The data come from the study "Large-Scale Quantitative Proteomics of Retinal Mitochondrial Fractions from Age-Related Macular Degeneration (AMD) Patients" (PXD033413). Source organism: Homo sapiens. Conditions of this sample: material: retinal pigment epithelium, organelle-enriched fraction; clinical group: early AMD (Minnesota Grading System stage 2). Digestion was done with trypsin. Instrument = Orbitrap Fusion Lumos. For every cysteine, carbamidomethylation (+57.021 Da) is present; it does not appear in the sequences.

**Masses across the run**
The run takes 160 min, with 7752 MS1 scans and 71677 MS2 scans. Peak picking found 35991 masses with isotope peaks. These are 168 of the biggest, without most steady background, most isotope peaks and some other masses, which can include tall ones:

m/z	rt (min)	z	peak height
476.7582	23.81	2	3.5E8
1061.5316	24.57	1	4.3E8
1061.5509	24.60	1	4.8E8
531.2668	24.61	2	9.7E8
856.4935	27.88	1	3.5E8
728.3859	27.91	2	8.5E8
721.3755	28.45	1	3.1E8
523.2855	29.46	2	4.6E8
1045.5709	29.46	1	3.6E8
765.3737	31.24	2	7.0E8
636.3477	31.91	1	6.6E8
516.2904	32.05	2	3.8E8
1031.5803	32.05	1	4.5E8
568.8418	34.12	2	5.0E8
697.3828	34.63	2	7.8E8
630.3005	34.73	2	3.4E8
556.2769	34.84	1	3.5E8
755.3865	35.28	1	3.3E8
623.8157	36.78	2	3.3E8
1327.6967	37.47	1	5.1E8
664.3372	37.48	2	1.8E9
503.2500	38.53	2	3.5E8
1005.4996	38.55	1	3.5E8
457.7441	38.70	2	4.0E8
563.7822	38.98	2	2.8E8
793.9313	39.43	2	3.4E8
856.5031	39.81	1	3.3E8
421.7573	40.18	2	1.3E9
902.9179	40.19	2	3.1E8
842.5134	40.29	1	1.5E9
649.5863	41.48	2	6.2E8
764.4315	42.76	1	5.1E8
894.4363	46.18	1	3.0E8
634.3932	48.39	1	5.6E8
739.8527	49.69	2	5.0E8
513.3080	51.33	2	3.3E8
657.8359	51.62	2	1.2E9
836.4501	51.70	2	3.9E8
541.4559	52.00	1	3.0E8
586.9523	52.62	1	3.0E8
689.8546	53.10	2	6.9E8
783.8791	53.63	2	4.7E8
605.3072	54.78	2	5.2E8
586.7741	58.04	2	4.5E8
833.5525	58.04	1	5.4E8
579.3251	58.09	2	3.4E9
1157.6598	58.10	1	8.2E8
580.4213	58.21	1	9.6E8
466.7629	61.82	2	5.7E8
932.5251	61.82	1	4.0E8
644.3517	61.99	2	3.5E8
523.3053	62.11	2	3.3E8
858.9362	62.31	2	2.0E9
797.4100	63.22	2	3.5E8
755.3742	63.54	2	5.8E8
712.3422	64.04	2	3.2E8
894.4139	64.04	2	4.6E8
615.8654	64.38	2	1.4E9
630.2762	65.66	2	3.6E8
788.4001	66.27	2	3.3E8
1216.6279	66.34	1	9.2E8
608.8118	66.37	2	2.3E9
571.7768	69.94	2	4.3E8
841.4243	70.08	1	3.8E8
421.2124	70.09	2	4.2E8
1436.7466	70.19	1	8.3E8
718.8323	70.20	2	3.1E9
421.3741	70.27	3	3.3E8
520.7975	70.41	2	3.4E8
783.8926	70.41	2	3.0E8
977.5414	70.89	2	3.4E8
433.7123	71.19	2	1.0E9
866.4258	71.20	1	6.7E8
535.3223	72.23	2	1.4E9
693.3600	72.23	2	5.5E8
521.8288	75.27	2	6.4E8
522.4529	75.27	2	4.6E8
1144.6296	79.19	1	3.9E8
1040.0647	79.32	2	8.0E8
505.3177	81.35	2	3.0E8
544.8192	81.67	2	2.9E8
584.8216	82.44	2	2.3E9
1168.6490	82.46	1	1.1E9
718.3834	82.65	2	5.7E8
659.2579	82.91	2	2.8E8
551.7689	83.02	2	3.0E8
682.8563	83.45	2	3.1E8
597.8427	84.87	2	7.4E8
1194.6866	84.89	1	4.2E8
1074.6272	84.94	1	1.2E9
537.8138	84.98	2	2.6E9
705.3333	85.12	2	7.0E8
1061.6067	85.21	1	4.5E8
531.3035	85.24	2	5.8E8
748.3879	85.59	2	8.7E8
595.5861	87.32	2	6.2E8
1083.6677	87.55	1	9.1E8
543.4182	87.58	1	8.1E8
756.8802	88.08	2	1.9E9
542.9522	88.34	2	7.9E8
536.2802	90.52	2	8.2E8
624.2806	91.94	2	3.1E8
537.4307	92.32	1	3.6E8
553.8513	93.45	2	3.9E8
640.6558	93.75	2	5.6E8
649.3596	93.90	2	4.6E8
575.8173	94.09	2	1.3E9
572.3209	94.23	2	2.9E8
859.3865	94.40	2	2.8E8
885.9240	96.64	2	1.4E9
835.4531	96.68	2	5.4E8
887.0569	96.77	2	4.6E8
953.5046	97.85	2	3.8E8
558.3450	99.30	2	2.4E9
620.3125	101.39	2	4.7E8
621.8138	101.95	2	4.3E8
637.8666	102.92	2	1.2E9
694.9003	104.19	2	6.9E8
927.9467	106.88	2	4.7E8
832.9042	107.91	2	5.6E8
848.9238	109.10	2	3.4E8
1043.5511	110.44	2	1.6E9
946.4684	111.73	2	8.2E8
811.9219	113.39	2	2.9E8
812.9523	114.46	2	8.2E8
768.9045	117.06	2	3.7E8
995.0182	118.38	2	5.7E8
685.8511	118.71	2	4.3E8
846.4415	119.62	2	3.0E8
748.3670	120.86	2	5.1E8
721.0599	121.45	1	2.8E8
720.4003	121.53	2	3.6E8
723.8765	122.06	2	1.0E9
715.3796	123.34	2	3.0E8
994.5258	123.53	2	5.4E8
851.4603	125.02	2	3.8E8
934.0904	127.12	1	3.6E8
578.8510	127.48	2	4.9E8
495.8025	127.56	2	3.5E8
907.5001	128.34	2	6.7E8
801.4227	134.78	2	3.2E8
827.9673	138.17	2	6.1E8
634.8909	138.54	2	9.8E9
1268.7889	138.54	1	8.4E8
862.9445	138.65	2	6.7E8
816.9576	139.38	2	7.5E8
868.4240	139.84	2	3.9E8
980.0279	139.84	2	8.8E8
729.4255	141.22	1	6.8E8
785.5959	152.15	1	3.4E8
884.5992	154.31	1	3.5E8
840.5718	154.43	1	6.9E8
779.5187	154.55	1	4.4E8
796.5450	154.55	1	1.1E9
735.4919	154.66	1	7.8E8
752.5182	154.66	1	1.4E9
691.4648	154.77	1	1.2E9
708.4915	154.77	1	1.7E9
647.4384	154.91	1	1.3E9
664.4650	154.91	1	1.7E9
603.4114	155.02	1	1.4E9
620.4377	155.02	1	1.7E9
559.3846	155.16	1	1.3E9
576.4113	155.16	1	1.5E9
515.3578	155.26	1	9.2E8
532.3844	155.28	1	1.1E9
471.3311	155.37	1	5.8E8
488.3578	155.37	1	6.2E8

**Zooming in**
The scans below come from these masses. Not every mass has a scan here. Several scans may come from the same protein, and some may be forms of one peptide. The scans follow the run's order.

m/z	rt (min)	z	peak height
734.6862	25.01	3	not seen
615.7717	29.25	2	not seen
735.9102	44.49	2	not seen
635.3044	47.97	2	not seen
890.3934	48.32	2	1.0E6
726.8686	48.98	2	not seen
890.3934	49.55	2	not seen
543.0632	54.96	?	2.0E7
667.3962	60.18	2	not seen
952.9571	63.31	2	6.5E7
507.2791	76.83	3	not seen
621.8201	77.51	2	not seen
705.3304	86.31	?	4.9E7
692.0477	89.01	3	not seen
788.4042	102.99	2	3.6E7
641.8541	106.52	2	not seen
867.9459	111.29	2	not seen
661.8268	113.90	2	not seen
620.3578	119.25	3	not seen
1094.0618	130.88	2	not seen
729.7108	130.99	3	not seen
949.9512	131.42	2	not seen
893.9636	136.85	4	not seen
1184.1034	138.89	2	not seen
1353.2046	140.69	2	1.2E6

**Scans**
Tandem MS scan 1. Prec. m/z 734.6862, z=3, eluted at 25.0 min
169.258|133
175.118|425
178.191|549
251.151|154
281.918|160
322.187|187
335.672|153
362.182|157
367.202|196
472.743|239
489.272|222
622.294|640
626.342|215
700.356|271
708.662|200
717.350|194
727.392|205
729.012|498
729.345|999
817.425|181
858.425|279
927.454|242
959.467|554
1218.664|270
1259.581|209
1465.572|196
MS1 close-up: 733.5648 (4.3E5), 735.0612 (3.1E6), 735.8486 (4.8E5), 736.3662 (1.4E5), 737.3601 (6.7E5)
Assignments: 175.118 is y1 | 489.272 is y4 | 626.342 is y5 | 727.392 is y6 | 858.425 is y7 | 959.467 is y8 | 1259.581 is y11 | 622.294 is b11++ | 700.356 is b6-NH3 | 729.345 is b13-H2O++ | 729.012 is prec-NH3+++
Putative peptide: RRPYGSPEGQDTMTHNSLR (very likely)
Protein: Polypeptide N-acetylgalactosaminyltransferase 11 (GALNT11, Q8NCW6)

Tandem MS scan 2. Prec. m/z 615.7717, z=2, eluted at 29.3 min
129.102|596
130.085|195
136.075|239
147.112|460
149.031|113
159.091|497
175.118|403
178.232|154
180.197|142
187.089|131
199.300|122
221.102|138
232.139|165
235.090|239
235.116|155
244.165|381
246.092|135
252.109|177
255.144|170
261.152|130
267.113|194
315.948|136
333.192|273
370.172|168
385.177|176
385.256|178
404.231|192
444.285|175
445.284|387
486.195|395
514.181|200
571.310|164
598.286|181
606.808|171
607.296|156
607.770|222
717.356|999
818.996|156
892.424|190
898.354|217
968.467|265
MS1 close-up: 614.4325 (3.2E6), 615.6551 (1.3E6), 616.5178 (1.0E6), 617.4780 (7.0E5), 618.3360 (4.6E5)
Assignments: 147.112 is y1 | 333.192 is y2 | 404.231 is y3 | 717.356 is y6 | 968.467 is y8 | 514.181 is b4 | 898.354 is b8 | 129.102 is y1-H2O | 130.085 is y1-NH3 | 235.090 is a2 | 486.195 is a4 | 159.091 is imm(W)
Putative peptide: MMNHPTDAWK (near certain)
Protein: Clathrin heavy chain 1 (CLTC, Q00610)

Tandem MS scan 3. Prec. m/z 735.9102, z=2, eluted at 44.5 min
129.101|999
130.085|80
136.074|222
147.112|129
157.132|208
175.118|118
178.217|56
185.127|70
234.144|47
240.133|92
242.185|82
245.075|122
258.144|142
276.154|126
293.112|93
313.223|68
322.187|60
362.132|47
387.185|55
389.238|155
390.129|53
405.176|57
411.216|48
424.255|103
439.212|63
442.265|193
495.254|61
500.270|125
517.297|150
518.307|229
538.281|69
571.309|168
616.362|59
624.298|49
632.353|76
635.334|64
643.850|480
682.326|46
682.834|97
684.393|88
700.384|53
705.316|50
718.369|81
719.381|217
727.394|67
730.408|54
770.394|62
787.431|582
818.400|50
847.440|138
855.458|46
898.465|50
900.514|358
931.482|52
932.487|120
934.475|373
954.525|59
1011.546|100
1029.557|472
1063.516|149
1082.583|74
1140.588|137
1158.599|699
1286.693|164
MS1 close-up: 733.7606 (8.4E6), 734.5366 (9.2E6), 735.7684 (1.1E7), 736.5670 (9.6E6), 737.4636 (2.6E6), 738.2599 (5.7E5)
Assignments: 147.112 is y1 | 276.154 is y2 | 389.238 is y3 | 517.297 is y4 | 616.362 is y5 | 730.408 is y6 | 787.431 is y7 | 900.514 is y8 | 1029.557 is y9 | 1158.599 is y10 | 1286.693 is y11 | 643.850 is y11++ | 185.127 is b2 | 313.223 is b3 | 442.265 is b4 | 571.309 is b5 | 684.393 is b6 | 855.458 is b8 | 954.525 is b9 | 1082.583 is b10 | 129.101 is y1-H2O | 130.085 is y1-NH3 | 258.144 is y2-H2O | 500.270 is y4-NH3 | 1011.546 is y9-H2O | 1140.588 is y10-H2O | 635.334 is y11-NH3++ | 424.255 is b4-H2O | 157.132 is a2 | 727.394 is prec-NH3++ | 242.185 is LK internal | 387.185 is KEE internal
Putative peptide: ALKEEIGNVQLEK (near certain)
Protein: Kinectin (KTN1, Q86UP2)
Probable second peptide in the scan: EDYESQSNPVFR [z=2] - 175.118 is y1 | 245.075 is b2 | 322.187 is y2 | 518.307 is y4 | 632.353 is y5 | 719.381 is y6 | 847.440 is y7 | 934.475 is y8 | 1063.516 is y9

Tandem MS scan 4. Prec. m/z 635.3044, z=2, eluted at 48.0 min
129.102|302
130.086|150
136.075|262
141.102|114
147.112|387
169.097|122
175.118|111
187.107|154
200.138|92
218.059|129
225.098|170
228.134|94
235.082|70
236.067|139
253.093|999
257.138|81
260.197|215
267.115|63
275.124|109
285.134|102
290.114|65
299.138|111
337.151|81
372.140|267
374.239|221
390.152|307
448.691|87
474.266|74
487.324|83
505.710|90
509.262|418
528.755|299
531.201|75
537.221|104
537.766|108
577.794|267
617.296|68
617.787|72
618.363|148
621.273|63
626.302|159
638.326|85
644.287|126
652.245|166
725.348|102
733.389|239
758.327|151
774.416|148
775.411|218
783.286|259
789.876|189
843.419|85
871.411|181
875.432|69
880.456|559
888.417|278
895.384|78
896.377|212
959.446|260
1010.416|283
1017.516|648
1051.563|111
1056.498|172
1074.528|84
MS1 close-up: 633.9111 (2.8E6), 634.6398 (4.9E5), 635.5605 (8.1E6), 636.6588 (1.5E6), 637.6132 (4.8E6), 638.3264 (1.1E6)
Assignments: 147.112 is y1 | 260.197 is y2 | 374.239 is y3 | 487.324 is y4 | 618.363 is y5 | 733.389 is y6 | 880.456 is y7 | 1017.516 is y8 | 509.262 is y8++ | 577.794 is y9++ | 253.093 is b2 | 390.152 is b3 | 537.221 is b4 | 652.245 is b5 | 783.286 is b6 | 896.377 is b7 | 448.691 is b7++ | 1010.416 is b8 | 505.710 is b8++ | 129.102 is y1-H2O | 130.086 is y1-NH3 | 235.082 is b2-H2O | 372.140 is b3-H2O | 225.098 is a2 | 626.302 is prec-H2O++ | 200.138 is IN-CO internal | 228.134 is IN internal | 257.138 is HF-CO internal | 275.124 is HH internal | 285.134 is HF internal | 531.201 is HFDM internal
Putative peptide: DHHFDMINIK (near certain)
Protein: NADH dehydrogenase [ubiquinone] 1 alpha subcomplex assembly factor 4 (NDUFAF4, Q9P032)

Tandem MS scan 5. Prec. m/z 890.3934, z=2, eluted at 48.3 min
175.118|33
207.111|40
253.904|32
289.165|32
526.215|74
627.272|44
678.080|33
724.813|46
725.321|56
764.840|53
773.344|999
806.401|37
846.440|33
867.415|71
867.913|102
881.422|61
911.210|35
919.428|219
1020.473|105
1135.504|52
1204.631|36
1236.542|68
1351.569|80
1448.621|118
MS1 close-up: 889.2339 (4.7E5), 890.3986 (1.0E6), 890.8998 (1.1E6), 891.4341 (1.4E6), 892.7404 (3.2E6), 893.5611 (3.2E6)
Assignments: 175.118 is y1 | 289.165 is y2 | 919.428 is y8 | 1020.473 is y9 | 1135.504 is y10 | 1236.542 is y11 | 1351.569 is y12 | 1448.621 is y13 | 724.813 is y13++ | 773.344 is y14++ | 764.840 is y14-NH3++ | 627.272 is b6-H2O | 207.111 is a2 | 526.215 is PPDTD internal | 725.321 is y13++ M+1
Putative peptide: AYPPDTDTPGFAEENR (near certain)
Protein: 3-ketodihydrosphingosine reductase (KDSR, Q06136)

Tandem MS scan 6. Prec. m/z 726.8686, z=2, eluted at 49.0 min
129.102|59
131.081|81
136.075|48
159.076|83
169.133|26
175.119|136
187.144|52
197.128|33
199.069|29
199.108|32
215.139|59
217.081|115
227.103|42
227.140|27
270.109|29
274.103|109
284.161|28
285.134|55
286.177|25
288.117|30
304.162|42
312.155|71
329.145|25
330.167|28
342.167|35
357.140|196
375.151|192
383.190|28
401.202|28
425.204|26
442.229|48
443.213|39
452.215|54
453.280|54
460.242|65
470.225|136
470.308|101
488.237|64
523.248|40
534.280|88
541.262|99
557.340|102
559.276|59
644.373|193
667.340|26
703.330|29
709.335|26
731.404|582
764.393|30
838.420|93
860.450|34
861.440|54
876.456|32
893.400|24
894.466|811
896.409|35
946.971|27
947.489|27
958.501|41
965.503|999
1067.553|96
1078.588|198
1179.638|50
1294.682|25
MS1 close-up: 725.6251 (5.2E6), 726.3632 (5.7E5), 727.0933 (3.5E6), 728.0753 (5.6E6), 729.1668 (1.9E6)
Assignments: 175.119 is y1 | 470.308 is y4 | 557.340 is y5 | 644.373 is y6 | 731.404 is y7 | 894.466 is y8 | 965.503 is y9 | 1078.588 is y10 | 1179.638 is y11 | 159.076 is b2 | 274.103 is b3 | 375.151 is b4 | 488.237 is b5 | 559.276 is b6 | 453.280 is y4-NH3 | 876.456 is y8-H2O | 947.489 is y9-H2O | 357.140 is b4-H2O | 470.225 is b5-H2O | 541.262 is b6-H2O | 131.081 is a2 | 460.242 is a5 | 169.133 is PV-CO internal | 187.144 is TL-CO internal | 197.128 is PV internal | 199.069 is DT-H2O internal | 215.139 is TL internal | 217.081 is DT internal | 270.109 is ADT-H2O internal | 284.161 is SPV internal | 286.177 is TLA internal | 288.117 is ADT internal | 312.155 is DTL-H2O internal | 330.167 is DTL internal | 401.202 is ADTL internal | 136.075 is imm(Y)
Putative peptide: SADTLAYSSSPVVR (near certain)
Protein: Polypeptide N-acetylgalactosaminyltransferase 11 (GALNT11, Q8NCW6)

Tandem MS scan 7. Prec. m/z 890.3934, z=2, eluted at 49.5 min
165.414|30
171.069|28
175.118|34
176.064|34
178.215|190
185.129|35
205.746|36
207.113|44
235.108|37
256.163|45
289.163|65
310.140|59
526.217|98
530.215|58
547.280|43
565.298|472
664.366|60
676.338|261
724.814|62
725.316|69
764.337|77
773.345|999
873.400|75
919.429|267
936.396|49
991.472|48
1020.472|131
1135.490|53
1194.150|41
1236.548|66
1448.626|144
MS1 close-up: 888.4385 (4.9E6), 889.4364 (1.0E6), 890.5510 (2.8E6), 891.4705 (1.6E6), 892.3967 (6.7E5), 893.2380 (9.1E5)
The same precursor as scan 5. Recurring here: that scan's y2, y8, y9, y10, y11, y13, y13++ and y14++.
Assignments: 175.118 is y1 | 289.163 is y2 | 919.429 is y8 | 1020.472 is y9 | 1135.490 is y10 | 1236.548 is y11 | 1448.626 is y13 | 724.814 is y13++ | 773.345 is y14++ | 235.108 is b2 | 530.215 is y4-NH3 | 764.337 is y14-H2O++ | 207.113 is a2 | 310.140 is PPD internal | 526.217 is PPDTD internal | 725.316 is y13++ M+1
Putative peptide: AYPPDTDTPGFAEENR (near certain)
Protein: 3-ketodihydrosphingosine reductase (KDSR, Q06136)

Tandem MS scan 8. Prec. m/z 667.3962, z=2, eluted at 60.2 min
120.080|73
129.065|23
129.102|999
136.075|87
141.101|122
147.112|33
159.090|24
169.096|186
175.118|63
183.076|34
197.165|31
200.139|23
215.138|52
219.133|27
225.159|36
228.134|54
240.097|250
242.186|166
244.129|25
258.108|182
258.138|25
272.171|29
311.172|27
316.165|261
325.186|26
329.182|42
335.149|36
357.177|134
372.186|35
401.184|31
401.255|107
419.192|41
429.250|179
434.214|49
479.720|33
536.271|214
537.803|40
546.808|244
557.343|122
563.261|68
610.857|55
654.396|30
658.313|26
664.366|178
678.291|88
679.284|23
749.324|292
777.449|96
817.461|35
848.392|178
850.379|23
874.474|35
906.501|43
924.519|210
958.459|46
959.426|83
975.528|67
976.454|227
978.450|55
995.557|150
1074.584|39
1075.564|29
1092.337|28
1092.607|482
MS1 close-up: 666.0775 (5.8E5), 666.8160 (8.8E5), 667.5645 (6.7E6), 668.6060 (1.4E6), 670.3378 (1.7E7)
Assignments: 219.133 is y2 | 536.271 is y5 | 664.366 is y6 | 777.449 is y7 | 924.519 is y8 | 995.557 is y9 | 1092.607 is y10 | 546.808 is y10++ | 610.857 is y11++ | 242.186 is b2 | 557.343 is b5 | 906.501 is y8-H2O | 537.803 is y10-H2O++ | 225.159 is b2-NH3 | 316.165 is PAF internal | 419.192 is PYGT internal | 429.250 is PAFI internal | 654.396 is PAFIKP internal | 120.080 is imm(F) | 136.075 is imm(Y)
Putative peptide: LKPAFIKPYGTV (near certain)
Protein: Trifunctional enzyme subunit beta, mitochondrial (HADHB, P55084)

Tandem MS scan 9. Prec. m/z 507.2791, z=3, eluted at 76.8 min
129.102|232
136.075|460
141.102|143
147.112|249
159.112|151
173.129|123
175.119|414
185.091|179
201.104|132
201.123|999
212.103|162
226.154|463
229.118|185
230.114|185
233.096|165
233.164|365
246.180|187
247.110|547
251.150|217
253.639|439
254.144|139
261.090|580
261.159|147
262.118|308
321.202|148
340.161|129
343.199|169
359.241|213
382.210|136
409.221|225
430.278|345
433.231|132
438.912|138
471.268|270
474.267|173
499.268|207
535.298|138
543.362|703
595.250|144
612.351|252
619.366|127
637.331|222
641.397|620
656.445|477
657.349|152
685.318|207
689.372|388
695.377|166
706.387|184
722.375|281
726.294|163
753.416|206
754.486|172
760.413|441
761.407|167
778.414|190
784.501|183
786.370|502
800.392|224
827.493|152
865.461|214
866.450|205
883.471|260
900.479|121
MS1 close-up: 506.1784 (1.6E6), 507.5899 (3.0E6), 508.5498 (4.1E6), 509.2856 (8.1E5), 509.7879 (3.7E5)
Assignments: 175.119 is y1 | 409.221 is y3 | 253.639 is y4++ | 619.366 is y5 | 706.387 is y6 | 251.150 is b2 | 499.268 is b4 | 612.351 is b5 | 689.372 is y6-NH3 | 695.377 is b6-H2O | 883.471 is b8-H2O | 471.268 is a4 | 760.413 is prec++ | 136.075 is imm(Y)
Putative peptide: LHTFLTTSLPAYR (near certain)
Protein: DmX-like protein 1 (DMXL1, Q9Y485)

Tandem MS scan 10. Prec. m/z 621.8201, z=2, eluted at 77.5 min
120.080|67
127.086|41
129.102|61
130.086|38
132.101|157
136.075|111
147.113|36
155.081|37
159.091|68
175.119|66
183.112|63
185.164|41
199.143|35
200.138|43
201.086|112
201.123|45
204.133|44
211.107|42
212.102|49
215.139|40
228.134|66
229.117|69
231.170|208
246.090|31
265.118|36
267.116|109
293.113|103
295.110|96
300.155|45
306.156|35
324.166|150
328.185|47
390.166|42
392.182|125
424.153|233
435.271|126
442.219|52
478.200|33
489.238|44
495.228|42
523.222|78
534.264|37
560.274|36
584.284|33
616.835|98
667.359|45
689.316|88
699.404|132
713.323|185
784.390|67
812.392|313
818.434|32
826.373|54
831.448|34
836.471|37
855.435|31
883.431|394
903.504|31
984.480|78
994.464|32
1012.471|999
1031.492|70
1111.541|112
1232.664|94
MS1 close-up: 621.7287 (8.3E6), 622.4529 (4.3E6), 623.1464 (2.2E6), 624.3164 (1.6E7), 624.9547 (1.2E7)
Assignments: 132.101 is y1 | 231.170 is y2 | 324.166 is b3 | 584.284 is b5 | 713.323 is b6 | 812.392 is b7 | 883.431 is b8 | 442.219 is b8++ | 1012.471 is b9 | 1111.541 is b10 | 306.156 is b3-H2O | 994.464 is b9-H2O | 855.435 is a8 | 984.480 is a9 | 201.086 is AE internal | 201.123 is EV-CO internal | 211.107 is EV-H2O internal | 229.117 is EV internal | 265.118 is YE-CO internal | 293.113 is YE internal | 300.155 is EVA internal | 390.166 is PYE internal | 392.182 is YEV internal | 489.238 is PYEV internal | 560.274 is PYEVA internal | 689.316 is PYEVAE internal | 136.075 is imm(Y)
Putative peptide: SVHPYEVAEVI (near certain)
Protein: Protein CutA (CUTA, O60888)

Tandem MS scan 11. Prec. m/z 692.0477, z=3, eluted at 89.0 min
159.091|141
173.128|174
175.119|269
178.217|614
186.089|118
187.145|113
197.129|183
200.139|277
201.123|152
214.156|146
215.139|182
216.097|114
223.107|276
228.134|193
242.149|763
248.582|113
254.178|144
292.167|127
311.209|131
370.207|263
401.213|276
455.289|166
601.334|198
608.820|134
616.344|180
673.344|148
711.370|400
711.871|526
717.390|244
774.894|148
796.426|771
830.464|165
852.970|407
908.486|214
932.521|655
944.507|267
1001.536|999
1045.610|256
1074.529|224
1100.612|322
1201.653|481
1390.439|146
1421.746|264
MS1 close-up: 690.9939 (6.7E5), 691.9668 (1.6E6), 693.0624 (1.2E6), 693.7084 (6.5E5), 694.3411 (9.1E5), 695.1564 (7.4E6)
Assignments: 175.119 is y1 | 401.213 is y3 | 616.344 is y5 | 717.390 is y6 | 830.464 is y7 | 944.507 is y8 | 1001.536 is y9 | 1100.612 is y10 | 1201.653 is y11 | 601.334 is y11++ | 1421.746 is y13 | 711.370 is y13++ | 796.426 is y15++ | 852.970 is y16++ | 242.149 is b3 | 370.207 is b4 | 908.486 is y17-NH3++ | 214.156 is a3 | 173.128 is TV-CO internal | 187.145 is LT-CO internal | 197.129 is LT-H2O internal | 200.139 is NL-CO internal | 201.123 is TV internal | 215.139 is LT internal | 228.134 is NL internal | 711.871 is y13++ M+1
Putative peptide: GAIQLGIGYTVGNLTSKPER (near certain)
Protein: Phosphatidylinositol 4-phosphate 5-kinase type-1 beta (PIP5K1B, O14986)

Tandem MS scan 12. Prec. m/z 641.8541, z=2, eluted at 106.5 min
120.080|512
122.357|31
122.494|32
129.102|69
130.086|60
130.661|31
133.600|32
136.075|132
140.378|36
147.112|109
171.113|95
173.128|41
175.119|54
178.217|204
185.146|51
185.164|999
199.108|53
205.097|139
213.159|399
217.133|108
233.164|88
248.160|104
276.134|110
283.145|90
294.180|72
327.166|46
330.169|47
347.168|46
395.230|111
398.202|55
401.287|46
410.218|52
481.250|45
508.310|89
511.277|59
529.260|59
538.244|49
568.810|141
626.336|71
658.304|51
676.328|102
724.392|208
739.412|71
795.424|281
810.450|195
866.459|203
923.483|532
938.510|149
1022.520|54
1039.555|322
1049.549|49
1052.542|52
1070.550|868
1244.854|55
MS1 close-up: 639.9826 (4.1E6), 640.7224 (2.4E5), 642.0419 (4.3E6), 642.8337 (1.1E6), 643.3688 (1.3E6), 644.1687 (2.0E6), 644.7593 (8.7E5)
Assignments: nothing assigned
Putative peptide: unassigned

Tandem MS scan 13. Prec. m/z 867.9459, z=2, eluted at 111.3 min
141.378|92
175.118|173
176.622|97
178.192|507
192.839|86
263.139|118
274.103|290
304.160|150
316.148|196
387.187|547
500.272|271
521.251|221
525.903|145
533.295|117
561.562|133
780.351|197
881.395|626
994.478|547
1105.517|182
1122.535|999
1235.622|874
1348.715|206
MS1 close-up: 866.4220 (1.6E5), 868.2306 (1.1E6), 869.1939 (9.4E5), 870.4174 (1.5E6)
Assignments: 175.118 is y1 | 521.251 is y4 | 780.351 is y6 | 881.395 is y7 | 994.478 is y8 | 1122.535 is y9 | 1235.622 is y10 | 1348.715 is y11 | 316.148 is b3 | 387.187 is b4 | 500.272 is b5 | 1105.517 is y9-NH3 | 274.103 is SDA internal
Putative peptide: ISDALLQLTCVSCVR (near certain)
Protein: Inverted formin-2 (INF2, Q27J81)

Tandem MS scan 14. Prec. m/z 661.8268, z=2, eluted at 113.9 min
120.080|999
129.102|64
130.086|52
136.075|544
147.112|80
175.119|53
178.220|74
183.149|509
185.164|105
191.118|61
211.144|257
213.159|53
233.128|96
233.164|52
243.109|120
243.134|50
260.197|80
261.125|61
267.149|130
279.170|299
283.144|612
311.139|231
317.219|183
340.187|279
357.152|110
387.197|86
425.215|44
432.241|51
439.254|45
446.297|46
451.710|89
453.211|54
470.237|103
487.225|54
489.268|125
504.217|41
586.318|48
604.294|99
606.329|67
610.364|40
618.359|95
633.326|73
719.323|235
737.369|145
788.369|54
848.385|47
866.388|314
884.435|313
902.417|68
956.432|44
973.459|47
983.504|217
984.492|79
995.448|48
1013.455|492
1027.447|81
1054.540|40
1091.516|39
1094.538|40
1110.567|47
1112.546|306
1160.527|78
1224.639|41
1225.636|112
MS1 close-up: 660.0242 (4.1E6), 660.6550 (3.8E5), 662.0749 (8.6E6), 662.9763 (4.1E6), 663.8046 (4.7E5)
Assignments: 279.170 is y2 | 243.109 is b2 | 357.152 is b3 | 470.237 is b4 | 788.369 is b7 | 902.417 is b8 | 973.459 is b9 | 453.211 is b4-NH3 | 956.432 is b9-NH3 | 120.080 is imm(F)
Putative peptide: NQNIGFNNAAFI (very likely)
Protein: GDP-Man:Man(3)GlcNAc(2)-PP-Dol alpha-1,2-mannosyltransferase (ALG11, Q2TAA5)

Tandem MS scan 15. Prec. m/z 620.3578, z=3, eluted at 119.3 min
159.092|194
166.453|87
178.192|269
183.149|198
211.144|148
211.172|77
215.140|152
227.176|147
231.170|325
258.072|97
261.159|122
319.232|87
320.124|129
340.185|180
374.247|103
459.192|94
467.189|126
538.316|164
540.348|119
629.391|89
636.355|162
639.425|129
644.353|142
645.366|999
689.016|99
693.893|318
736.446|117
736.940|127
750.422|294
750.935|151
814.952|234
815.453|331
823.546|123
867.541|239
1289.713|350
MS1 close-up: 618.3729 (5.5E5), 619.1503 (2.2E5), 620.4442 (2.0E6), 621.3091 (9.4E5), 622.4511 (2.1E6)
Assignments: 231.170 is y2 | 540.348 is b5 | 639.425 is b6 | 823.546 is b8 | 538.316 is b10++ | 1289.713 is b12 | 645.366 is b12++ | 693.893 is b13++ | 750.422 is b14++ | 814.952 is b15++ | 636.355 is b12-H2O++ | 183.149 is PI-CO internal | 211.144 is PI internal | 340.185 is PIE internal | 467.189 is HDVD internal | 815.453 is b15++ M+1
Putative peptide: KAQLVVIAHDVDPIELV (near certain)
Protein: Large ribosomal subunit protein eL8 (RPL7A, P62424)

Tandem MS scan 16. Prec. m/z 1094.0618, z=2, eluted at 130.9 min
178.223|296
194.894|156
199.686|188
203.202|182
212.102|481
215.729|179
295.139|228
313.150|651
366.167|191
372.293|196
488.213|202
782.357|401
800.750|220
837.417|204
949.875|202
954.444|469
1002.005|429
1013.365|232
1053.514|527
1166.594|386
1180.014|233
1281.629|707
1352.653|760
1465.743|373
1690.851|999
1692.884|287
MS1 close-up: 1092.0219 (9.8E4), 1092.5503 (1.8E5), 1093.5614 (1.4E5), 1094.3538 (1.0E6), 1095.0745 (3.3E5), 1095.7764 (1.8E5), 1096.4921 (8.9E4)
Assignments: 782.357 is y7 | 954.444 is y9 | 1053.514 is y10 | 1166.594 is y11 | 1281.629 is y12 | 1352.653 is y13 | 1465.743 is y14 | 1690.851 is y16 | 1002.005 is y19++ | 837.417 is y16-NH3++ | 212.102 is PN internal | 295.139 is PNT-H2O internal | 313.150 is PNT internal
Putative peptide: IAPNTPQLADIVATGFSVCGR (very likely)
Protein: BOS complex subunit NOMO2 (NOMO2, Q5JPE7)

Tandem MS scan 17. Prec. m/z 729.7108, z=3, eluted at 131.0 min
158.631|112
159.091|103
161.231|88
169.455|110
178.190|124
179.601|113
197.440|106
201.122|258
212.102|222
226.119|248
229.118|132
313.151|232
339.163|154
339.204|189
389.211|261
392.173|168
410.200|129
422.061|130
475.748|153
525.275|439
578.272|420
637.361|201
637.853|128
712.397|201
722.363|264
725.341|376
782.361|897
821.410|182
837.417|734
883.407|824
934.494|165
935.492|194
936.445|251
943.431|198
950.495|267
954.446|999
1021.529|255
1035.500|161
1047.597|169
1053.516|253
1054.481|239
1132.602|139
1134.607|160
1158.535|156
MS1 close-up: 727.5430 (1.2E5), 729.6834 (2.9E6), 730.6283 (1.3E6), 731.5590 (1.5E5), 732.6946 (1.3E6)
Same neutral mass as scan 16, at another charge and at about the same time. Shared peaks include scan 16's y7, y9 and y10.
Assignments: 392.173 is y3 | 578.272 is y5 | 725.341 is y6 | 782.361 is y7 | 883.407 is y8 | 954.446 is y9 | 1053.516 is y10 | 1021.529 is b10 | 1134.607 is b11 | 936.445 is y9-H2O | 1035.500 is y10-H2O | 837.417 is y16-NH3++ | 201.122 is DI-CO internal | 212.102 is PN internal | 226.119 is PQ internal | 229.118 is DI internal | 313.151 is PNT internal | 339.204 is PQL internal | 410.200 is PNTP internal
Putative peptide: IAPNTPQLADIVATGFSVCGR (very likely)
Protein: BOS complex subunit NOMO2 (NOMO2, Q5JPE7)

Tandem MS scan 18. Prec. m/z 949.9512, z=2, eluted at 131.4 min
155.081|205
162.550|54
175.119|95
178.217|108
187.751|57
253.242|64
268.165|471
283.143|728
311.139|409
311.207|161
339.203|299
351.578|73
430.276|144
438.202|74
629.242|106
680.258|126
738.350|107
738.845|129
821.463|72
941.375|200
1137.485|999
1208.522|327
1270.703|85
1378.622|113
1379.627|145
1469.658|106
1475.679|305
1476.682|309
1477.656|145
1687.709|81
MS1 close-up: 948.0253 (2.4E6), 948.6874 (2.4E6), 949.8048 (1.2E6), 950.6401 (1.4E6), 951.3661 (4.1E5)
Assignments: 680.258 is y5 | 941.375 is y7 | 1137.485 is y9 | 1208.522 is y10 | 1378.622 is y12 | 1475.679 is y13 | 738.350 is y13++ | 311.139 is b2 | 1476.682 is b13-H2O | 1477.656 is b13-NH3 | 283.143 is a2 | 155.081 is PG internal | 268.165 is LPG internal | 339.203 is PGLA internal | 738.845 is y13++ M+1 | 1379.627 is y12 M+1
Putative peptide: FYLPGLAPVNFCDEEK (very likely)
Protein: Transmembrane 9 superfamily member 2 (TM9SF2, Q99805)

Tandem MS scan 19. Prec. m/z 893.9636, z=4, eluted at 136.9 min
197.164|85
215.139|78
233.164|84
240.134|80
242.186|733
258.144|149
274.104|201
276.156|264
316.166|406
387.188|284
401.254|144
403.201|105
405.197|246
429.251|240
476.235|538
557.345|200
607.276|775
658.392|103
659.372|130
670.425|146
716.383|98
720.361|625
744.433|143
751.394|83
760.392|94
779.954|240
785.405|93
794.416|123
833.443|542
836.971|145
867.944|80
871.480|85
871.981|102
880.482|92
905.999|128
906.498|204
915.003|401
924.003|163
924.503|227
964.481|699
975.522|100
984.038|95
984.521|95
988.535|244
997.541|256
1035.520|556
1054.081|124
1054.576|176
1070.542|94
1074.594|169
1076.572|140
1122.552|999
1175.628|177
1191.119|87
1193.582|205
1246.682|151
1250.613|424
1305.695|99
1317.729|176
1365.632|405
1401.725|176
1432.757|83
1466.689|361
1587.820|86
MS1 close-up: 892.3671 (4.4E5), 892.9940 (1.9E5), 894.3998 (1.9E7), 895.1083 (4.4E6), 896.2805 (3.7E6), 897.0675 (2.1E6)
Assignments: 276.156 is y2 | 405.197 is y3 | 476.235 is y4 | 607.276 is y5 | 720.361 is y6 | 833.443 is y7 | 964.481 is y8 | 1035.520 is y9 | 1122.552 is y10 | 1193.582 is y11 | 1250.613 is y12 | 1365.632 is y13 | 1466.689 is y14 | 242.186 is b2 | 557.345 is b5 | 670.425 is b6 | 658.392 is b12++ | 744.433 is b14++ | 779.954 is b15++ | 836.971 is b16++ | 880.482 is b17++ | 924.003 is b18++ | 997.541 is b19++ | 1054.081 is b20++ | 258.144 is y2-H2O | 387.188 is y3-H2O | 871.480 is b17-H2O++ | 871.981 is b17-NH3++ | 915.003 is b18-H2O++ | 988.535 is b19-H2O++ | 215.139 is LT internal | 274.104 is TDG internal | 316.166 is PAF internal | 403.201 is SAML internal | 429.251 is PAFI internal | 924.503 is b18++ M+1 | 1054.576 is b20++ M+1
Putative peptide: LKPAFIKPYGTVTAANSSFLTDGASAMLIMAEEK (near certain)
Protein: Trifunctional enzyme subunit beta, mitochondrial (HADHB, P55084)

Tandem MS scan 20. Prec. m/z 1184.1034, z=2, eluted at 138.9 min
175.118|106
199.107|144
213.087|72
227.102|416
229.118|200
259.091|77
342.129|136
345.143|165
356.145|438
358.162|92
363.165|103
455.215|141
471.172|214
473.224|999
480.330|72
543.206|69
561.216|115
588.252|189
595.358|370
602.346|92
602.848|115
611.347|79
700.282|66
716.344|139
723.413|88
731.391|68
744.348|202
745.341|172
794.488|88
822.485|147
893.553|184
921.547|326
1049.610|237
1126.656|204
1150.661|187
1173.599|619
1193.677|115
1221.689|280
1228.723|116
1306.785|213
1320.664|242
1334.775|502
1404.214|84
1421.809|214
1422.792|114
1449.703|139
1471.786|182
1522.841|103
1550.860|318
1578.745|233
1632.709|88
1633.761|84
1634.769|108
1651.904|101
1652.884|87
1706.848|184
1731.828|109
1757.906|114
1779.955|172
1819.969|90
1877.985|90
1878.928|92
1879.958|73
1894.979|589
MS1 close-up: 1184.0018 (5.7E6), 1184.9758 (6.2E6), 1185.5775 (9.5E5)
Assignments: 473.224 is y4 | 588.252 is y5 | 480.330 is b4 | 595.358 is b5 | 723.413 is b6 | 822.485 is b7 | 921.547 is b8 | 1049.610 is b9 | 1150.661 is b10 | 1221.689 is b11 | 611.347 is b11++ | 1334.775 is b12 | 1421.809 is b13 | 1550.860 is b14 | 1651.904 is b15 | 1779.955 is b16 | 1894.979 is b17 | 229.118 is y2-H2O | 358.162 is y3-H2O | 455.215 is y4-H2O | 602.346 is b11-H2O++ | 602.848 is b11-NH3++ | 1877.985 is b17-NH3 | 794.488 is a7 | 893.553 is a8 | 1306.785 is a12 | 199.107 is PE-CO internal | 213.087 is DP internal | 227.102 is PE internal | 259.091 is EE internal | 342.129 is DPE internal | 345.143 is TQD internal | 356.145 is PEE internal | 471.172 is DPEE internal
Putative peptide: RPLIDQVVQTALSETQDPEEV (near certain)
Protein: Clathrin heavy chain 1 (CLTC, Q00610)

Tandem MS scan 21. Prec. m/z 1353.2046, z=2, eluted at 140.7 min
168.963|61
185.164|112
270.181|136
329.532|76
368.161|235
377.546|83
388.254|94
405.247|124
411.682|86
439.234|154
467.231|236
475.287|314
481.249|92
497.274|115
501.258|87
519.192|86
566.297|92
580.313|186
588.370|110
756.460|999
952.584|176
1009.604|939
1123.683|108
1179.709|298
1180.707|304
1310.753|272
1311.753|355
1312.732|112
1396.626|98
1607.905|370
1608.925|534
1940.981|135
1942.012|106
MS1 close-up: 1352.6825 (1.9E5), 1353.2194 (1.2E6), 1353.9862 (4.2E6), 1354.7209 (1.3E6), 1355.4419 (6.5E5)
Assignments: 388.254 is y4 | 475.287 is y5 | 588.370 is y6 | 756.460 is y8 | 952.584 is y10 | 1009.604 is y11 | 1179.709 is y13 | 1310.753 is y14 | 1607.905 is y17 | 270.181 is b3 | 580.313 is b5 | 185.164 is a2 | 368.161 is GYF internal | 467.231 is VGYF internal | 497.274 is PAISGA internal | 1180.707 is y13 M+1 | 1311.753 is y14 M+1
Putative peptide: IVGYFVSGCDPSIMGIGPVPAISGALK (very likely)
Protein: 3-ketoacyl-CoA thiolase, mitochondrial (ACAA2, P42765)

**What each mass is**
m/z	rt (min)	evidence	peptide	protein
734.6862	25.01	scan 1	RRPYGSPEGQDTMTHNSLR	GALNT11
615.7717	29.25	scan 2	MMNHPTDAWK	CLTC
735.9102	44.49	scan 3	ALKEEIGNVQLEK	KTN1
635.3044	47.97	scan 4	DHHFDMINIK	NDUFAF4
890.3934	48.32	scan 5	AYPPDTDTPGFAEENR	KDSR
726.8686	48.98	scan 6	SADTLAYSSSPVVR	GALNT11
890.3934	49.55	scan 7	AYPPDTDTPGFAEENR	KDSR
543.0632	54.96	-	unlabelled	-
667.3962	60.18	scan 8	LKPAFIKPYGTV	HADHB
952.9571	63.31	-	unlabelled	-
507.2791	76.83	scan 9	LHTFLTTSLPAYR	DMXL1
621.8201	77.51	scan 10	SVHPYEVAEVI	CUTA
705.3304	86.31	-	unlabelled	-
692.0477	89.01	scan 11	GAIQLGIGYTVGNLTSKPER	PIP5K1B
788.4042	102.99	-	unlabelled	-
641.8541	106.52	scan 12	unlabelled	-
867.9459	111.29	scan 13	ISDALLQLTCVSCVR	INF2
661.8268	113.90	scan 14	NQNIGFNNAAFI	ALG11
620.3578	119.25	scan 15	KAQLVVIAHDVDPIELV	RPL7A
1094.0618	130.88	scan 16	IAPNTPQLADIVATGFSVCGR	NOMO2
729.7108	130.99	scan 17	IAPNTPQLADIVATGFSVCGR	NOMO2
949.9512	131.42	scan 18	FYLPGLAPVNFCDEEK	TM9SF2
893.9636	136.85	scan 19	LKPAFIKPYGTVTAANSSFLTDGASAMLIMAEEK	HADHB
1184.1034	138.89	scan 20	RPLIDQVVQTALSETQDPEEV	CLTC
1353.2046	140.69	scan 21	IVGYFVSGCDPSIMGIGPVPAISGALK	ACAA2

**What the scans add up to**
- Scans 1 and 6: 2 peptides of Polypeptide N-acetylgalactosaminyltransferase 11 (GALNT11, Q8NCW6). These scans cover residues 278-291 and 383-401 of its 608 residues.
- Scans 2 and 20: 2 peptides of Clathrin heavy chain 1 (CLTC, Q00610). These scans cover residues 968-988 and 1378-1387 of its 1675 residues.
- Scans 8 and 19: 2 peptides of Trifunctional enzyme subunit beta, mitochondrial (HADHB, P55084). These scans cover residues 292-325 of its 474 residues.